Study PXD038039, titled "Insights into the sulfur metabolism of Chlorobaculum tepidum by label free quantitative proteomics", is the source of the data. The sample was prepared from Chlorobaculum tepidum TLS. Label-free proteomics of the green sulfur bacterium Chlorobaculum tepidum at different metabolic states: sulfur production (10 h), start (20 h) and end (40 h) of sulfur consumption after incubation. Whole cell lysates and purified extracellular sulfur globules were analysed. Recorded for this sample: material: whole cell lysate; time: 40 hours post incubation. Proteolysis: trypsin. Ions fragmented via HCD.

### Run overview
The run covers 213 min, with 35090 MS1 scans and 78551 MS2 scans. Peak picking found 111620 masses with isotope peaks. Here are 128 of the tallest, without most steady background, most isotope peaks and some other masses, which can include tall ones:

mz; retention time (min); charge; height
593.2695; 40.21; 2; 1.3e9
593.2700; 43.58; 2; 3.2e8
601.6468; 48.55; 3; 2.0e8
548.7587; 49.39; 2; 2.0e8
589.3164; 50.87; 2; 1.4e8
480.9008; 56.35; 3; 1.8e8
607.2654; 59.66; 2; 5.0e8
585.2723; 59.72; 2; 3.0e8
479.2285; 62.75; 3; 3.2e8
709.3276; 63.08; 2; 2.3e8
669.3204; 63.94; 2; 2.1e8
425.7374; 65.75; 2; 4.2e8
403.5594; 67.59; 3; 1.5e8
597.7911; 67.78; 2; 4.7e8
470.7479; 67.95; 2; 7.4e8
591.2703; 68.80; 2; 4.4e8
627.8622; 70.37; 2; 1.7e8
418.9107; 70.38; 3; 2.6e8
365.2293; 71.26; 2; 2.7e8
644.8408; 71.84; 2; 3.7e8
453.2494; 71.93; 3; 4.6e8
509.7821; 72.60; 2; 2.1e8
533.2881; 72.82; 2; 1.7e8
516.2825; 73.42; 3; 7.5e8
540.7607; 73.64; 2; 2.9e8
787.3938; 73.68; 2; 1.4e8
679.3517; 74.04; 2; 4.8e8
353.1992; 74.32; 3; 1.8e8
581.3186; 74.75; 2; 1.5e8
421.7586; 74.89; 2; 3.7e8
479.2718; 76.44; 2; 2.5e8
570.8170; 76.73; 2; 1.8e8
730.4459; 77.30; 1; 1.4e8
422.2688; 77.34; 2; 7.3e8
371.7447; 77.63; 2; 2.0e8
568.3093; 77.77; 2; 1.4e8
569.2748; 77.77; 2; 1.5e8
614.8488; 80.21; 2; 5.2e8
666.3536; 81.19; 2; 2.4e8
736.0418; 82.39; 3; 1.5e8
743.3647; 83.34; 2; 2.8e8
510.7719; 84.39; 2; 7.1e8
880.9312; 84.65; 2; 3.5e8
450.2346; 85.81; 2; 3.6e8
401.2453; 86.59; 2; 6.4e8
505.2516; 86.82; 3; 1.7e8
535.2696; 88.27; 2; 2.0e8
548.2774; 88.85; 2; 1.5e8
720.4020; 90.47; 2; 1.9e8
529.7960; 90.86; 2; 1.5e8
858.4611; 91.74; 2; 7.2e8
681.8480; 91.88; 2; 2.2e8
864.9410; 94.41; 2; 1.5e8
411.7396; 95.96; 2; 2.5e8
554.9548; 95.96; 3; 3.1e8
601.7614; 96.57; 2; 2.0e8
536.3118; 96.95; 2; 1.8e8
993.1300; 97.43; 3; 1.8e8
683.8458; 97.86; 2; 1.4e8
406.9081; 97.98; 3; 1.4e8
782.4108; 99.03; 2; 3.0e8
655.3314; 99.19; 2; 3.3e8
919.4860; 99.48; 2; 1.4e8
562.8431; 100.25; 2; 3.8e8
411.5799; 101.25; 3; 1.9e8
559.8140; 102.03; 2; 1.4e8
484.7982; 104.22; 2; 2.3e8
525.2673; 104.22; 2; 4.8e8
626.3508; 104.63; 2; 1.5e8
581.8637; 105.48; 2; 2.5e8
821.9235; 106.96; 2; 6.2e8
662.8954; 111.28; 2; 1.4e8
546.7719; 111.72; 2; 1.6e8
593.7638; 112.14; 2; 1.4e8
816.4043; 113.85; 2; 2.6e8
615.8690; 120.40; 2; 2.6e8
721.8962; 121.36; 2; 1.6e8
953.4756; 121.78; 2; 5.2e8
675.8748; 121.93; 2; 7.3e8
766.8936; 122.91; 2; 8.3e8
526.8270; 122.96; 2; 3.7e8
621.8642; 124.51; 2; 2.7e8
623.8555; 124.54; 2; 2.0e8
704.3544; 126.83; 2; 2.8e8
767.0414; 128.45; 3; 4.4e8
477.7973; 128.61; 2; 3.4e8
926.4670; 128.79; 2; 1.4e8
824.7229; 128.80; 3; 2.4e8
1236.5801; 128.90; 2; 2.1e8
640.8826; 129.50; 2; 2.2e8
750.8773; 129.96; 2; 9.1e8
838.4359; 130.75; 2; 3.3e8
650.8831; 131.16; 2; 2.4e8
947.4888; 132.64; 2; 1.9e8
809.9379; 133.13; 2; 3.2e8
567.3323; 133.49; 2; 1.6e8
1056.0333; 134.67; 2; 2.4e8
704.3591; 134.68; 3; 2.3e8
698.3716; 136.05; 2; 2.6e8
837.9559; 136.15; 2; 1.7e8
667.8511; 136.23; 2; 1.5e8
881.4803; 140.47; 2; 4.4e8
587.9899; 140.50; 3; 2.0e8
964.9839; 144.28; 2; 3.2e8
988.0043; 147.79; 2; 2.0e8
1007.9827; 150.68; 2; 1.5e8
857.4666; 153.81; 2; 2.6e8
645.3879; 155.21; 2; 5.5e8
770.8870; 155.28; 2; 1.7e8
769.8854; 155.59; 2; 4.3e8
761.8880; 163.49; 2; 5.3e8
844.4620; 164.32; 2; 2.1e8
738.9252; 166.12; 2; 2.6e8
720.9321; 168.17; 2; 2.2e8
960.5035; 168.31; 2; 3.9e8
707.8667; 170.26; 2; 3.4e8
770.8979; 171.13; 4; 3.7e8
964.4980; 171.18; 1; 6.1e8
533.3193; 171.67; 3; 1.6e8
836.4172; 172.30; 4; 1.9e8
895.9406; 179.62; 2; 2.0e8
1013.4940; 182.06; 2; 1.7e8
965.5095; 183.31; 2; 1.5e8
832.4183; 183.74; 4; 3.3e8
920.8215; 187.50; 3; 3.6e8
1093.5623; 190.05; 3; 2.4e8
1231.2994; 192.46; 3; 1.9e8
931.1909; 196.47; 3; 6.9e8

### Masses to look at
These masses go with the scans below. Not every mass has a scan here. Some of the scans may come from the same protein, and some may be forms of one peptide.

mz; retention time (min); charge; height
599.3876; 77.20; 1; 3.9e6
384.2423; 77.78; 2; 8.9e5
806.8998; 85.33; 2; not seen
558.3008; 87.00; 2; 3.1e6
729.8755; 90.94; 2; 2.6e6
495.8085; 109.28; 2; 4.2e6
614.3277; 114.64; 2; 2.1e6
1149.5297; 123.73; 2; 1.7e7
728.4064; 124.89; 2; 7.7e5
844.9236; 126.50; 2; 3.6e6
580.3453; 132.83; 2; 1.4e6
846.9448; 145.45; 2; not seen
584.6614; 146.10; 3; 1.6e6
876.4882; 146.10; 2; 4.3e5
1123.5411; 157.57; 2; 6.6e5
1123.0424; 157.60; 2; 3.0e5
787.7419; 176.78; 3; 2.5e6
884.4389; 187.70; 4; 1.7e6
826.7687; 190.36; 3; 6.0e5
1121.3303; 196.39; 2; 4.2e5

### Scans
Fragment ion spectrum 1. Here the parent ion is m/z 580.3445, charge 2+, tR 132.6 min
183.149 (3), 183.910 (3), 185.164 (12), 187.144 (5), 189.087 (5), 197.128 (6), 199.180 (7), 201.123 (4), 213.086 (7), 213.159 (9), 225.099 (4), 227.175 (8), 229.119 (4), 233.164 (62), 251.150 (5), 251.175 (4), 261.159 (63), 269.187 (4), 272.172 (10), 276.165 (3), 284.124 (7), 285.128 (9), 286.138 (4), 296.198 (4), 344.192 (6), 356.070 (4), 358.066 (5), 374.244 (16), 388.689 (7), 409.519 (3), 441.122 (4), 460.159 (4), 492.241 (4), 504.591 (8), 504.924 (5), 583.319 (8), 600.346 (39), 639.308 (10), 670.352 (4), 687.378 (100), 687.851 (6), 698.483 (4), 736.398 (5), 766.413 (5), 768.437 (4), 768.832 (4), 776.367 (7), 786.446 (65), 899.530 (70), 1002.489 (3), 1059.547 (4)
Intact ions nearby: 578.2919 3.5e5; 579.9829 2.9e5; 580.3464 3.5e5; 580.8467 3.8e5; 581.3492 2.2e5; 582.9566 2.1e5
Shortlist:
* FLLVSPINTR, probability 99%
Protein: Polyphosphate kinase 1 (ppk1, P58991)
Peak labels:
* 185.164 = int(LV-CO)
* 199.180 = int(LL-CO)
* 213.159 = int(LV)
* 227.175 = int(LL)
* 233.164 = a2
* 261.159 = b2
* 276.165 = y2
* 344.192 = y6++
* 374.244 = b3
* 583.319 = y5-NH3
* 600.346 = y5
* 670.352 = y6-NH3
* 687.378 = y6
* 768.437 = y7-H2O
* 786.446 = y7
* 899.530 = y8

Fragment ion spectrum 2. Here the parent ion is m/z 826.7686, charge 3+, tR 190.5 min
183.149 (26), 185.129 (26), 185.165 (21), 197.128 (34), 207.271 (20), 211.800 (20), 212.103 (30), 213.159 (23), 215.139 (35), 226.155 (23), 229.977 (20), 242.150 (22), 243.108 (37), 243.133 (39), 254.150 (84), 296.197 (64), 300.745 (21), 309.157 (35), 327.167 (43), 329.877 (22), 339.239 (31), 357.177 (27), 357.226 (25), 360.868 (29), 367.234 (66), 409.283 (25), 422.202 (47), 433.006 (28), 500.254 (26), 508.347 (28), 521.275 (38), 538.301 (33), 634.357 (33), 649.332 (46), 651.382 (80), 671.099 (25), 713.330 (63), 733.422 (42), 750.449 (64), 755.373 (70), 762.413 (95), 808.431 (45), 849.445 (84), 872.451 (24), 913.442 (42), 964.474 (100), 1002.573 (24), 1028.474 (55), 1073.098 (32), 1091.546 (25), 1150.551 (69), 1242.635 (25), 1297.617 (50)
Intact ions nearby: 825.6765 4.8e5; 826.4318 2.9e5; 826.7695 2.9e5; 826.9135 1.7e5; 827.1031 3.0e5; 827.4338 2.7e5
Shortlist:
* QNPVVIVPGVLFWDSLYEVM(+15.99)R isolated at M+1, probability 90%
Protein: AB hydrolase-1 domain-containing protein (CT1178.1, Q4W546)
Peak labels:
* 243.108 = b2
* 254.150 = int(VPG)
* 296.197 = int(PVV)
* 357.226 = y3-CH4SO
* 367.234 = int(IVPG)
* 409.283 = int(PVVI)
* 422.202 = b4-NH3
* 508.347 = int(PVVIV)
* 521.275 = b5-NH3
* 538.301 = b5
* 634.357 = b6-NH3
* 649.332 = y5-CH4SO
* 651.382 = b6
* 713.330 = y5
* 733.422 = b7-NH3
* 750.449 = b7
* 762.413 = y6-CH4SO
* 849.445 = y7-CH4SO
* 913.442 = y7
* 964.474 = y8-CH4SO
* 1028.474 = y8
* 1150.551 = y9-CH4SO
* 1297.617 = y10-CH4SO

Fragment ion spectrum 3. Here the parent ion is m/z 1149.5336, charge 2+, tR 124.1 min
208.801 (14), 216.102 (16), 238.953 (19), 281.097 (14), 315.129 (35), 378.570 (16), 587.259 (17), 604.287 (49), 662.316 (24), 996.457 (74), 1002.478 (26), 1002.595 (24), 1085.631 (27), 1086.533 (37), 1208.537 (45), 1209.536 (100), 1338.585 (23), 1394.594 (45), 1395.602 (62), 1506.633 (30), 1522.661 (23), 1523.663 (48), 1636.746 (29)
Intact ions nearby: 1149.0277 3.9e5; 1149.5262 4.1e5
Shortlist: unknown
Part of the spectrum fits: FSGEQLIQGEPDASSFPSGGMR (2+, m/z 1149.03): y6 604.287, b6 662.316, y10 996.457, y12 1208.537, y14 1394.594, y15 1522.661

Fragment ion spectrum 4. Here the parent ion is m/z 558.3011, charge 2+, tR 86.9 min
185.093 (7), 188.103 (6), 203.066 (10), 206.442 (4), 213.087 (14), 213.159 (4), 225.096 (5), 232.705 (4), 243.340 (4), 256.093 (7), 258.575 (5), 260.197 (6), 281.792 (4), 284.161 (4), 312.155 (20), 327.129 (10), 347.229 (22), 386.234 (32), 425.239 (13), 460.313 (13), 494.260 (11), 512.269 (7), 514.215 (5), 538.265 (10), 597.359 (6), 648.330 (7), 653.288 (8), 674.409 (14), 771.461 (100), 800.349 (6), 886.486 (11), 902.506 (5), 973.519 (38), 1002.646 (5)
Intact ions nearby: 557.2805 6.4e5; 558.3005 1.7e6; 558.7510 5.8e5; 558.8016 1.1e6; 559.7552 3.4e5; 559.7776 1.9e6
Shortlist:
* AASDPDVLSIK, probability 99%
Protein: Polyphosphate kinase 1 (ppk1, P58991)
Peak labels:
* 185.093 = int(DP-CO)
* 203.066 = int(SD)
* 213.087 = int(DP)
* 213.159 = int(VL)
* 260.197 = y2
* 312.155 = int(PDV)
* 327.129 = b4-H2O
* 347.229 = y3
* 386.234 = y7++
* 425.239 = int(PDVL)
* 460.313 = y4
* 512.269 = int(PDVLS)
* 674.409 = y6
* 771.461 = y7
* 886.486 = y8
* 973.519 = y9

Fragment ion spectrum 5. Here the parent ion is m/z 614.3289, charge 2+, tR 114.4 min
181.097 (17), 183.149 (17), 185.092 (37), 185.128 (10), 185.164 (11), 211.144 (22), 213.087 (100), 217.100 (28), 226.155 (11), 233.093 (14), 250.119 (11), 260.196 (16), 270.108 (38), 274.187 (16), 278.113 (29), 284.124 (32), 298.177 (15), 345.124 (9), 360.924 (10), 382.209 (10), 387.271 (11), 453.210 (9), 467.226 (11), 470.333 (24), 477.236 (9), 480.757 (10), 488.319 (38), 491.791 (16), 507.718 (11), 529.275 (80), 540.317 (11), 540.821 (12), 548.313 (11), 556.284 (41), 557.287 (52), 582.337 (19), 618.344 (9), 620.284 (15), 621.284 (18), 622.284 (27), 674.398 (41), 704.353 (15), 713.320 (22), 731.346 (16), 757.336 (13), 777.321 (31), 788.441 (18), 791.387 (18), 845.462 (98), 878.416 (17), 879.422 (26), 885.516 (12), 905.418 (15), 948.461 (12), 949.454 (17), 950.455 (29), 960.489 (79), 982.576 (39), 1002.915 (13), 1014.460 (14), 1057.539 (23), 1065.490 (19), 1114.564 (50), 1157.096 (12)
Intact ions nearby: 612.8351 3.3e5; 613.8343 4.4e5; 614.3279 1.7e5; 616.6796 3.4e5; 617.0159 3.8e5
Shortlist:
* IGPDGNWTLVR, probability 99%
Protein: Polyphosphate kinase 1 (ppk1, P58991)
Peak labels:
* 270.108 = int(GPD)
* 274.187 = y2
* 387.271 = y3
* 488.319 = y4
* 529.275 = y9++
* 674.398 = y5
* 788.441 = y6
* 845.462 = y7
* 960.489 = y8
* 1057.539 = y9
* 1114.564 = y10

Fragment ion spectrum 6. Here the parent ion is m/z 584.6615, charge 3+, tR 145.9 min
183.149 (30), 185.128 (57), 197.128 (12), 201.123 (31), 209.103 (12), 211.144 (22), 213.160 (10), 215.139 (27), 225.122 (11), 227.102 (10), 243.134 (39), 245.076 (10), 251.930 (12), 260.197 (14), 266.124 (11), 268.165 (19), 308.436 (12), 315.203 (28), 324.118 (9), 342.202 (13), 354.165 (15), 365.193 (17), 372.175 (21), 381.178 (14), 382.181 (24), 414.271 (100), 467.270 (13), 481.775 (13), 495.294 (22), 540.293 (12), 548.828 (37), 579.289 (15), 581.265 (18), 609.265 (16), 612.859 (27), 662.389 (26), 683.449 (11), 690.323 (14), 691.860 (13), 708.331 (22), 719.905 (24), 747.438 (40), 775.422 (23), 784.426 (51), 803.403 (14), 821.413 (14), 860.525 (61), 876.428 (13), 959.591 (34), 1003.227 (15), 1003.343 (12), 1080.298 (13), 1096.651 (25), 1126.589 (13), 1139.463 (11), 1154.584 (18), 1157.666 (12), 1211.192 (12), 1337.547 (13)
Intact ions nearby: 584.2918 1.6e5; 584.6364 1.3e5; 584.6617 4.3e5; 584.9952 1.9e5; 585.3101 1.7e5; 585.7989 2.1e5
Shortlist:
* ALEDVGAHVIYGLPGLK, probability 99%
Protein: Polyphosphate kinase 1 (ppk1, P58991)
Peak labels:
* 183.149 = int(LP-CO)
* 185.128 = b2
* 209.103 = int(AH)
* 211.144 = int(LP)
* 213.160 = int(VI)
* 215.139 = int(LE-CO)
* 225.122 = int(LE-H2O)
* 243.134 = int(LE)
* 245.076 = int(ED)
* 260.197 = y2
* 266.124 = int(GAH)
* 268.165 = int(GLP)
* 365.193 = int(VGAH)
* 414.271 = y4
* 548.828 = y10++
* 612.859 = y12++
* 662.389 = y13++
* 719.905 = y14++
* 747.438 = y7
* 775.422 = y15-H2O++
* 784.426 = y15++
* 860.525 = y8
* 959.591 = y9
* 1096.651 = y10

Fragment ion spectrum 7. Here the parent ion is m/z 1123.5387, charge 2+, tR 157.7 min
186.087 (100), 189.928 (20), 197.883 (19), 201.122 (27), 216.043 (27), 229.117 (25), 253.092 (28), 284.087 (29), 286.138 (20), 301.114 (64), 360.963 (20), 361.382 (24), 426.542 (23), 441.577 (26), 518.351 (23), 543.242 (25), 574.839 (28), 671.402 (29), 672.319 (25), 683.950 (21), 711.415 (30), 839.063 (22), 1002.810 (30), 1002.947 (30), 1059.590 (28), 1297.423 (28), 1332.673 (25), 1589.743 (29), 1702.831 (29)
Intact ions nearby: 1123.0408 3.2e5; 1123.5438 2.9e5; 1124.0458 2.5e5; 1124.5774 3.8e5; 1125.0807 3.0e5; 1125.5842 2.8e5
Shortlist:
* NADIEIEEDEAGDLLQTIEK isolated at M+1, probability 60%
Protein: Polyphosphate kinase 1 (ppk1, P58991), if the peptide is right
Peak labels:
* 186.087 = b2
* 284.087 = b3-NH3
* 286.138 = int(GDL)
* 301.114 = b3
* 543.242 = b5
* 1589.743 = y14
* 1702.831 = y15

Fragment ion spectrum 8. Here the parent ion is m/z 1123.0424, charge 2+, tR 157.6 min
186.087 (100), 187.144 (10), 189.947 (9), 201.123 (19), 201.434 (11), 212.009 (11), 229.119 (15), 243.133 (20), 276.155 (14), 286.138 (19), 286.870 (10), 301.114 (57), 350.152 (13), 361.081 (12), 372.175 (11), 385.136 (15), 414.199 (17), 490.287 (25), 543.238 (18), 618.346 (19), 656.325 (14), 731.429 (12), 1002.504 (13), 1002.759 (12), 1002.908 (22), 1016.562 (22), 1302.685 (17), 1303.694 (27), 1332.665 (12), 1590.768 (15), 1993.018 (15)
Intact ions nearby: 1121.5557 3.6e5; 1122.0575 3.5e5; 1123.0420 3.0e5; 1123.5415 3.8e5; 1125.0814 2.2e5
Shortlist:
* NADIEIEEDEAGDLLQTIEK, probability 99%
Protein: Polyphosphate kinase 1 (ppk1, P58991)
Peak labels:
* 186.087 = b2
* 201.123 = int(DI-CO)
* 229.119 = int(DI)
* 243.133 = int(IE)
* 276.155 = y2
* 286.138 = int(GDL)
* 301.114 = b3
* 372.175 = int(EIE)
* 414.199 = b4
* 490.287 = y4
* 543.238 = b5
* 618.346 = y5
* 656.325 = b6
* 731.429 = y6
* 1016.562 = y9

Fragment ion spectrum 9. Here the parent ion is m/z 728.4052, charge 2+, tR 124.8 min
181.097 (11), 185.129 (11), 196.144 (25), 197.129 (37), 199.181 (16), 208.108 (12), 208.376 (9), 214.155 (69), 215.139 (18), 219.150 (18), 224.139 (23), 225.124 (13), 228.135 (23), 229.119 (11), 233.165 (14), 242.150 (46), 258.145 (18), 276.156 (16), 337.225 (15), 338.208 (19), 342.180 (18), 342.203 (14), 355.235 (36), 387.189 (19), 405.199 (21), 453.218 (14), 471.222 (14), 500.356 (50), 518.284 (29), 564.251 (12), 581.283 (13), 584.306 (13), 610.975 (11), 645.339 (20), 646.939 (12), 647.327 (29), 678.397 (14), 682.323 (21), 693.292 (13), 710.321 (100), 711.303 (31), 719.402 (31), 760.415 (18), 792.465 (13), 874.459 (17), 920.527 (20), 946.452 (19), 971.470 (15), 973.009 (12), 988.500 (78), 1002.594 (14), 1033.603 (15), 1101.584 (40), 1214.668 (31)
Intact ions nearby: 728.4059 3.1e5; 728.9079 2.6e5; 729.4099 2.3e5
Shortlist:
* QLLINNLEIEEK, probability 99%
Protein: Polyphosphate kinase 1 (ppk1, P58991)
Peak labels:
* 214.155 = a2
* 224.139 = b2-H2O
* 225.124 = b2-NH3
* 228.135 = int(IN)
* 242.150 = b2
* 258.145 = y2-H2O
* 276.156 = y2
* 337.225 = b3-H2O
* 338.208 = b3-NH3
* 342.180 = int(INN)
* 355.235 = b3
* 387.189 = y3-H2O
* 405.199 = y3
* 471.222 = int(NNLE)
* 518.284 = y4
* 647.327 = y5
* 678.397 = b6-H2O
* 719.402 = precursor-H2O++
* 760.415 = y6
* 792.465 = b7-NH3
* 874.459 = y7
* 920.527 = b8-H2O
* 971.470 = y8-NH3
* 988.500 = y8
* 1033.603 = b9-H2O
* 1101.584 = y9
* 1214.668 = y10

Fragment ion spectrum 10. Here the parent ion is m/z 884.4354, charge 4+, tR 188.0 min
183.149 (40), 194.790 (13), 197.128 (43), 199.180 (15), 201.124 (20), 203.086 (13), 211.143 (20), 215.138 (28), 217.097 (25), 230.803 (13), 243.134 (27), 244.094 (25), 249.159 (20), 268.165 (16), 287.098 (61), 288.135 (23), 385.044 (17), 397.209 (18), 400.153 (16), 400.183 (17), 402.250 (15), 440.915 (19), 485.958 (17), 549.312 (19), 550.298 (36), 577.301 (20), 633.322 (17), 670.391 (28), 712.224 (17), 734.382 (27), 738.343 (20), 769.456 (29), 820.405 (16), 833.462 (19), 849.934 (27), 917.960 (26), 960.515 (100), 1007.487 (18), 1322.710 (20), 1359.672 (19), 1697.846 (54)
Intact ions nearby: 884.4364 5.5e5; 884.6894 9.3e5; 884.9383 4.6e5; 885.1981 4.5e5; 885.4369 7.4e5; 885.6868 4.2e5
Shortlist:
* NGDIFSAISSGDLLFYHPYDSFKPVVDFIDR, probability 60%
Protein: Polyphosphate kinase 1 (ppk1, P58991), if the peptide is right
Peak labels:
* 287.098 = b3
* 400.183 = b4
* 550.298 = y4
* 738.343 = int(PYDSFK)
* 917.960 = y15++
* 960.515 = y8
* 1322.710 = y11
* 1697.846 = y14

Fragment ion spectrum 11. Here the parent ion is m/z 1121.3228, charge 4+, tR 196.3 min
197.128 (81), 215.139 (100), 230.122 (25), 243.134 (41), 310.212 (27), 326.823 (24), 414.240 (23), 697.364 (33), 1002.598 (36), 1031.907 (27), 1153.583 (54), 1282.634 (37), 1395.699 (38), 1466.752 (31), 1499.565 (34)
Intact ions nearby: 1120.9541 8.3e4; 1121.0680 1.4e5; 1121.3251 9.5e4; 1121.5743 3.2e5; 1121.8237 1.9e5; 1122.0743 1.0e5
Shortlist:
* EIYPVLTPLAFDTGHPFPFMSNLSLNLAIELDEVEHGNLK isolated at M+1, probability 45%
* EIYPVLTPLAFDTGHPFPFMSN(+0.98)LSLNLAIELDEVEHGNLK, probability 5%
* EIYPVLTPLAFDTGHPFPFMSNLSLN(+0.98)LAIELDEVEHGNLK, probability 5%
Deamidation and a 13C precursor both add about 1 Da.
Protein: Polyphosphate kinase 1 (ppk1, P58991), if the peptide is right
Peak labels for the leading candidate:
* 197.128 = int(PV)
* 215.139 = a2
* 243.134 = b2
* 310.212 = int(PVL)
* 414.240 = y4-NH3
* 697.364 = y6
* 1153.583 = y10
* 1282.634 = y11
* 1395.699 = y12
* 1466.752 = y13

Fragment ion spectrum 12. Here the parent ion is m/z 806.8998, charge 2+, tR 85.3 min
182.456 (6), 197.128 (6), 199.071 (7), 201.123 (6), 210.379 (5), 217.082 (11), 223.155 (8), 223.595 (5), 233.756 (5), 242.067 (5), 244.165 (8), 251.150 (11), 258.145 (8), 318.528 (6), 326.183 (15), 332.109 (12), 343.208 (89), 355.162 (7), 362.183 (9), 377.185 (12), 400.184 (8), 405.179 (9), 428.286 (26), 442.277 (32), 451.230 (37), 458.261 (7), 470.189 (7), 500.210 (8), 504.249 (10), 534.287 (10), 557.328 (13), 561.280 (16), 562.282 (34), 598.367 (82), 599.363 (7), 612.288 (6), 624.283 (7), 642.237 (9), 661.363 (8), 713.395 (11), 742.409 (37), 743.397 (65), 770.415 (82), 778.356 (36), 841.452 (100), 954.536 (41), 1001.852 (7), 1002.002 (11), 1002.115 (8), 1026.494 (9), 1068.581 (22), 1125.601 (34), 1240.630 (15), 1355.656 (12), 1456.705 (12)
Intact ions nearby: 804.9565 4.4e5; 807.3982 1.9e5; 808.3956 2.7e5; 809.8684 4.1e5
Shortlist:
* GVTDDGNLAGDGVVPAR, probability 99%
Protein: AB hydrolase-1 domain-containing protein (CT1178.1, Q4W546)
Peak labels:
* 197.128 = int(VP)
* 199.071 = int(TD-H2O)
* 201.123 = int(VT)
* 217.082 = int(TD)
* 258.145 = b3
* 326.183 = y3-NH3
* 332.109 = int(TDD)
* 343.208 = y3
* 355.162 = b4-H2O
* 400.184 = int(DGNL)
* 442.277 = y4
* 470.189 = b5-H2O
* 598.367 = y6
* 642.237 = b7-NH3
* 713.395 = y7
* 770.415 = y8
* 841.452 = y9
* 954.536 = y10
* 1068.581 = y11
* 1125.601 = y12
* 1240.630 = y13
* 1355.656 = y14
* 1456.705 = y15

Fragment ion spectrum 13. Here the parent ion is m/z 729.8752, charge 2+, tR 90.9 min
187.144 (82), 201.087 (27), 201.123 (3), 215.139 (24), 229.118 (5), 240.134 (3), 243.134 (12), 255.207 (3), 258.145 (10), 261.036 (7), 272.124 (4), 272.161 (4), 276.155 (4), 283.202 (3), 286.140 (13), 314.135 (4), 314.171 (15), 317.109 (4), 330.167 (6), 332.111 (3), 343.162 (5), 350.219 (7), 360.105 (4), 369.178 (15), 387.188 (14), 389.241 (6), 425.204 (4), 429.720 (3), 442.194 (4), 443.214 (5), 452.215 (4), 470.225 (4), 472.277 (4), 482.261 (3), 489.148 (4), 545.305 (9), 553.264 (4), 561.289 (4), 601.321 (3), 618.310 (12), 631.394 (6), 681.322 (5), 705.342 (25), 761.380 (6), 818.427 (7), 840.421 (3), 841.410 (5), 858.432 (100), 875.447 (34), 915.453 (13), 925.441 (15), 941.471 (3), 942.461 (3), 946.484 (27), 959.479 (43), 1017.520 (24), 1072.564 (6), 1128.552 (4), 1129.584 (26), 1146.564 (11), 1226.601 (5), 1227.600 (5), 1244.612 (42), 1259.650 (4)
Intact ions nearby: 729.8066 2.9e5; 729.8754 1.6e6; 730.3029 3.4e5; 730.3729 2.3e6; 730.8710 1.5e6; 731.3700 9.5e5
Shortlist:
* TIDGLTPSEQLER, probability 99%
Protein: Polyphosphate kinase 1 (ppk1, P58991)
Peak labels:
* 187.144 = a2
* 201.123 = int(ID-CO)
* 215.139 = b2
* 229.118 = int(ID)
* 243.134 = int(LE)
* 272.161 = int(GLT)
* 286.140 = int(IDG)
* 314.135 = int(PSE)
* 330.167 = b3
* 369.178 = b4-H2O
* 387.188 = b4
* 429.720 = y7++
* 442.194 = int(PSEQ)
* 482.261 = b5-H2O
* 545.305 = y4
* 601.321 = b6
* 761.380 = y6
* 840.421 = y7-H2O
* 841.410 = y7-NH3
* 858.432 = y7
* 941.471 = y8-H2O
* 942.461 = y8-NH3
* 959.479 = y8
* 1072.564 = y9
* 1129.584 = y10
* 1226.601 = y11-H2O
* 1227.600 = y11-H2O M+1
* 1244.612 = y11
Another precursor seems to contribute: AELEAAGLSGGDLEK (2+, m/z 730.37): b2 201.087, y2 276.155, b3 314.171, y3 389.241, b4 443.214, y5 561.289, y6 618.310, y7 705.342, y8 818.427, y9 875.447, y10 946.484, y11 1017.520, y12 1146.564, y13 1259.650

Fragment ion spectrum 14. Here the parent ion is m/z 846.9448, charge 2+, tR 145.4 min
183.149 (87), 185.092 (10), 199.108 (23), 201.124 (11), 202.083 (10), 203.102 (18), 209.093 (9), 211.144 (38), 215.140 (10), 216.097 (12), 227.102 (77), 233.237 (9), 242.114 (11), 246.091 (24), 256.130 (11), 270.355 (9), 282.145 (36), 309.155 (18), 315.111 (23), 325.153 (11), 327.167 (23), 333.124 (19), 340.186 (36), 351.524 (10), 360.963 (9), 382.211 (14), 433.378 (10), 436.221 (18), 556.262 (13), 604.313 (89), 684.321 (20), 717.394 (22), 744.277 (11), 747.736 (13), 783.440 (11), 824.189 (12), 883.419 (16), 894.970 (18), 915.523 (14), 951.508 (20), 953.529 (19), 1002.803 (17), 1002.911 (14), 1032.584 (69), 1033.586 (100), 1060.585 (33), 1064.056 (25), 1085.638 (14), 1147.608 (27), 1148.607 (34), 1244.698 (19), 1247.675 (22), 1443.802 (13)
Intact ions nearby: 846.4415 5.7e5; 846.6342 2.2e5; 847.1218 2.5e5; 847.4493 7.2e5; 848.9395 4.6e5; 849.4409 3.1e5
Shortlist:
* MNSLVDPATIQALYR isolated at M+1, probability 75%
Protein: Polyphosphate kinase 1 (ppk1, P58991), if the peptide is right
Peak labels:
* 246.091 = b2
* 315.111 = b3-H2O
* 333.124 = b3
* 1032.584 = y9
* 1033.586 = y9 M+1
* 1147.608 = y10
* 1148.607 = y10 M+1

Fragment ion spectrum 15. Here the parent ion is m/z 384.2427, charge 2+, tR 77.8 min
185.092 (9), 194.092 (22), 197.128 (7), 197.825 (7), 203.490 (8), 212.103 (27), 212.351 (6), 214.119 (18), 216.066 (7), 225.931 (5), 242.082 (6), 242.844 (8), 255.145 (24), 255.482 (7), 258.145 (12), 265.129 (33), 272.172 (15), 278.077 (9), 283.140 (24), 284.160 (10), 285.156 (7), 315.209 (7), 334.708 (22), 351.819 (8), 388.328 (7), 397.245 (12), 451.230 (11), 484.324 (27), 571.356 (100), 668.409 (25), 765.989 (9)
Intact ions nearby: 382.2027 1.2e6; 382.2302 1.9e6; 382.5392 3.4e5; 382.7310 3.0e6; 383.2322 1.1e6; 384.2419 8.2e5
Shortlist:
* VPSVLPR, probability 99%
Protein: Polyphosphate kinase 1 (ppk1, P58991)
Peak labels:
* 185.092 = int(PS)
* 197.128 = b2
* 255.145 = y2-NH3
* 272.172 = y2
* 284.160 = b3
* 334.708 = y6++
* 397.245 = int(PSVL)
* 484.324 = y4
* 571.356 = y5
* 668.409 = y6

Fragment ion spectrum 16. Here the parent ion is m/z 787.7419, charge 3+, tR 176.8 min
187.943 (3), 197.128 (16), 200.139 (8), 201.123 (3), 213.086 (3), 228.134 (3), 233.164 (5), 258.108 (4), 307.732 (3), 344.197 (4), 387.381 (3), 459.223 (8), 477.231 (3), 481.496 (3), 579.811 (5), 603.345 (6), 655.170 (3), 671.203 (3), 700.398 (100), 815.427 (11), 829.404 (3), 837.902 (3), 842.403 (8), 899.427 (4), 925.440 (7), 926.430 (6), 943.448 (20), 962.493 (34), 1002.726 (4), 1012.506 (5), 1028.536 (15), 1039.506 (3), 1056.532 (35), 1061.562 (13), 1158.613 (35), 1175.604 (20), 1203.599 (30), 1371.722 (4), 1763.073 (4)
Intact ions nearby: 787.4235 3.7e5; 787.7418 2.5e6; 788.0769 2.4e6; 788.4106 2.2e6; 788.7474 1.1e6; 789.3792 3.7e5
Shortlist:
* NLDDRVETLFPVFDPSLVER, probability 99%
Protein: Polyphosphate kinase 1 (ppk1, P58991)
Peak labels:
* 197.128 = int(PV)
* 200.139 = a2
* 201.123 = int(SL)
* 213.086 = int(DP)
* 228.134 = b2
* 344.197 = int(FPV)
* 459.223 = int(PVFD)
* 579.811 = y10++
* 603.345 = y5
* 700.398 = y6
* 815.427 = y7
* 842.403 = b7
* 925.440 = b8-H2O
* 943.448 = b8
* 962.493 = y8
* 1028.536 = a9
* 1039.506 = b9-NH3
* 1056.532 = b9
* 1061.562 = y9
* 1158.613 = y10
* 1175.604 = a10
* 1203.599 = b10

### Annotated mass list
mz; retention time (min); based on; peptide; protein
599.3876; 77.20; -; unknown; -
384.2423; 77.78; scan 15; VPSVLPR; ppk1
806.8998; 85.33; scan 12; GVTDDGNLAGDGVVPAR; AB hydrolase-1 domain-containing protein (Q4W546)
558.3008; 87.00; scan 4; AASDPDVLSIK; ppk1
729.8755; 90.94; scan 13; TIDGLTPSEQLER; ppk1
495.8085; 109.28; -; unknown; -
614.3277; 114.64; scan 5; IGPDGNWTLVR; ppk1
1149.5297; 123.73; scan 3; unknown; -
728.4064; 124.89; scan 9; QLLINNLEIEEK; ppk1
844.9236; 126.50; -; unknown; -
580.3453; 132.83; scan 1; FLLVSPINTR; ppk1
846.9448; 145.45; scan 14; MNSLVDPATIQALYR isolated at M+1 (uncertain); ppk1, if the peptide is right
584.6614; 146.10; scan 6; ALEDVGAHVIYGLPGLK; ppk1
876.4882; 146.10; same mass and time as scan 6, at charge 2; ALEDVGAHVIYGLPGLK; ppk1
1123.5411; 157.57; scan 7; NADIEIEEDEAGDLLQTIEK isolated at M+1 (uncertain); ppk1, if the peptide is right
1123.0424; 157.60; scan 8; NADIEIEEDEAGDLLQTIEK; ppk1
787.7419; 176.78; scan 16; NLDDRVETLFPVFDPSLVER; ppk1
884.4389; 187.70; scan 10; NGDIFSAISSGDLLFYHPYDSFKPVVDFIDR (uncertain); ppk1, if the peptide is right
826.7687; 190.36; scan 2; QNPVVIVPGVLFWDSLYEVM(+15.99)R isolated at M+1; AB hydrolase-1 domain-containing protein (Q4W546)
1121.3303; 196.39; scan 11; EIYPVLTPLAFDTGHPFPFMSNLSLNLAIELDEVEHGNLK isolated at M+1 (only a guess); ppk1, if the peptide is right

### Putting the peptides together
- Scans 1, 4, 5, 6, 8, 9, 13, 15 and 16: 9 peptides of Polyphosphate kinase 1 (ppk1, P58991). These scans cover residues 70-82, 179-185, 235-254, 279-290, 362-372, 419-435, 504-513, 619-638 and 656-666 of its 698 residues. Scans 7, 10, 11 and 14 may belong here too.
- Scans 2 and 12: 2 peptides of AB hydrolase-1 domain-containing protein (CT1178.1, Q4W546). These scans cover residues 6-26 and 179-195 of its 234 residues.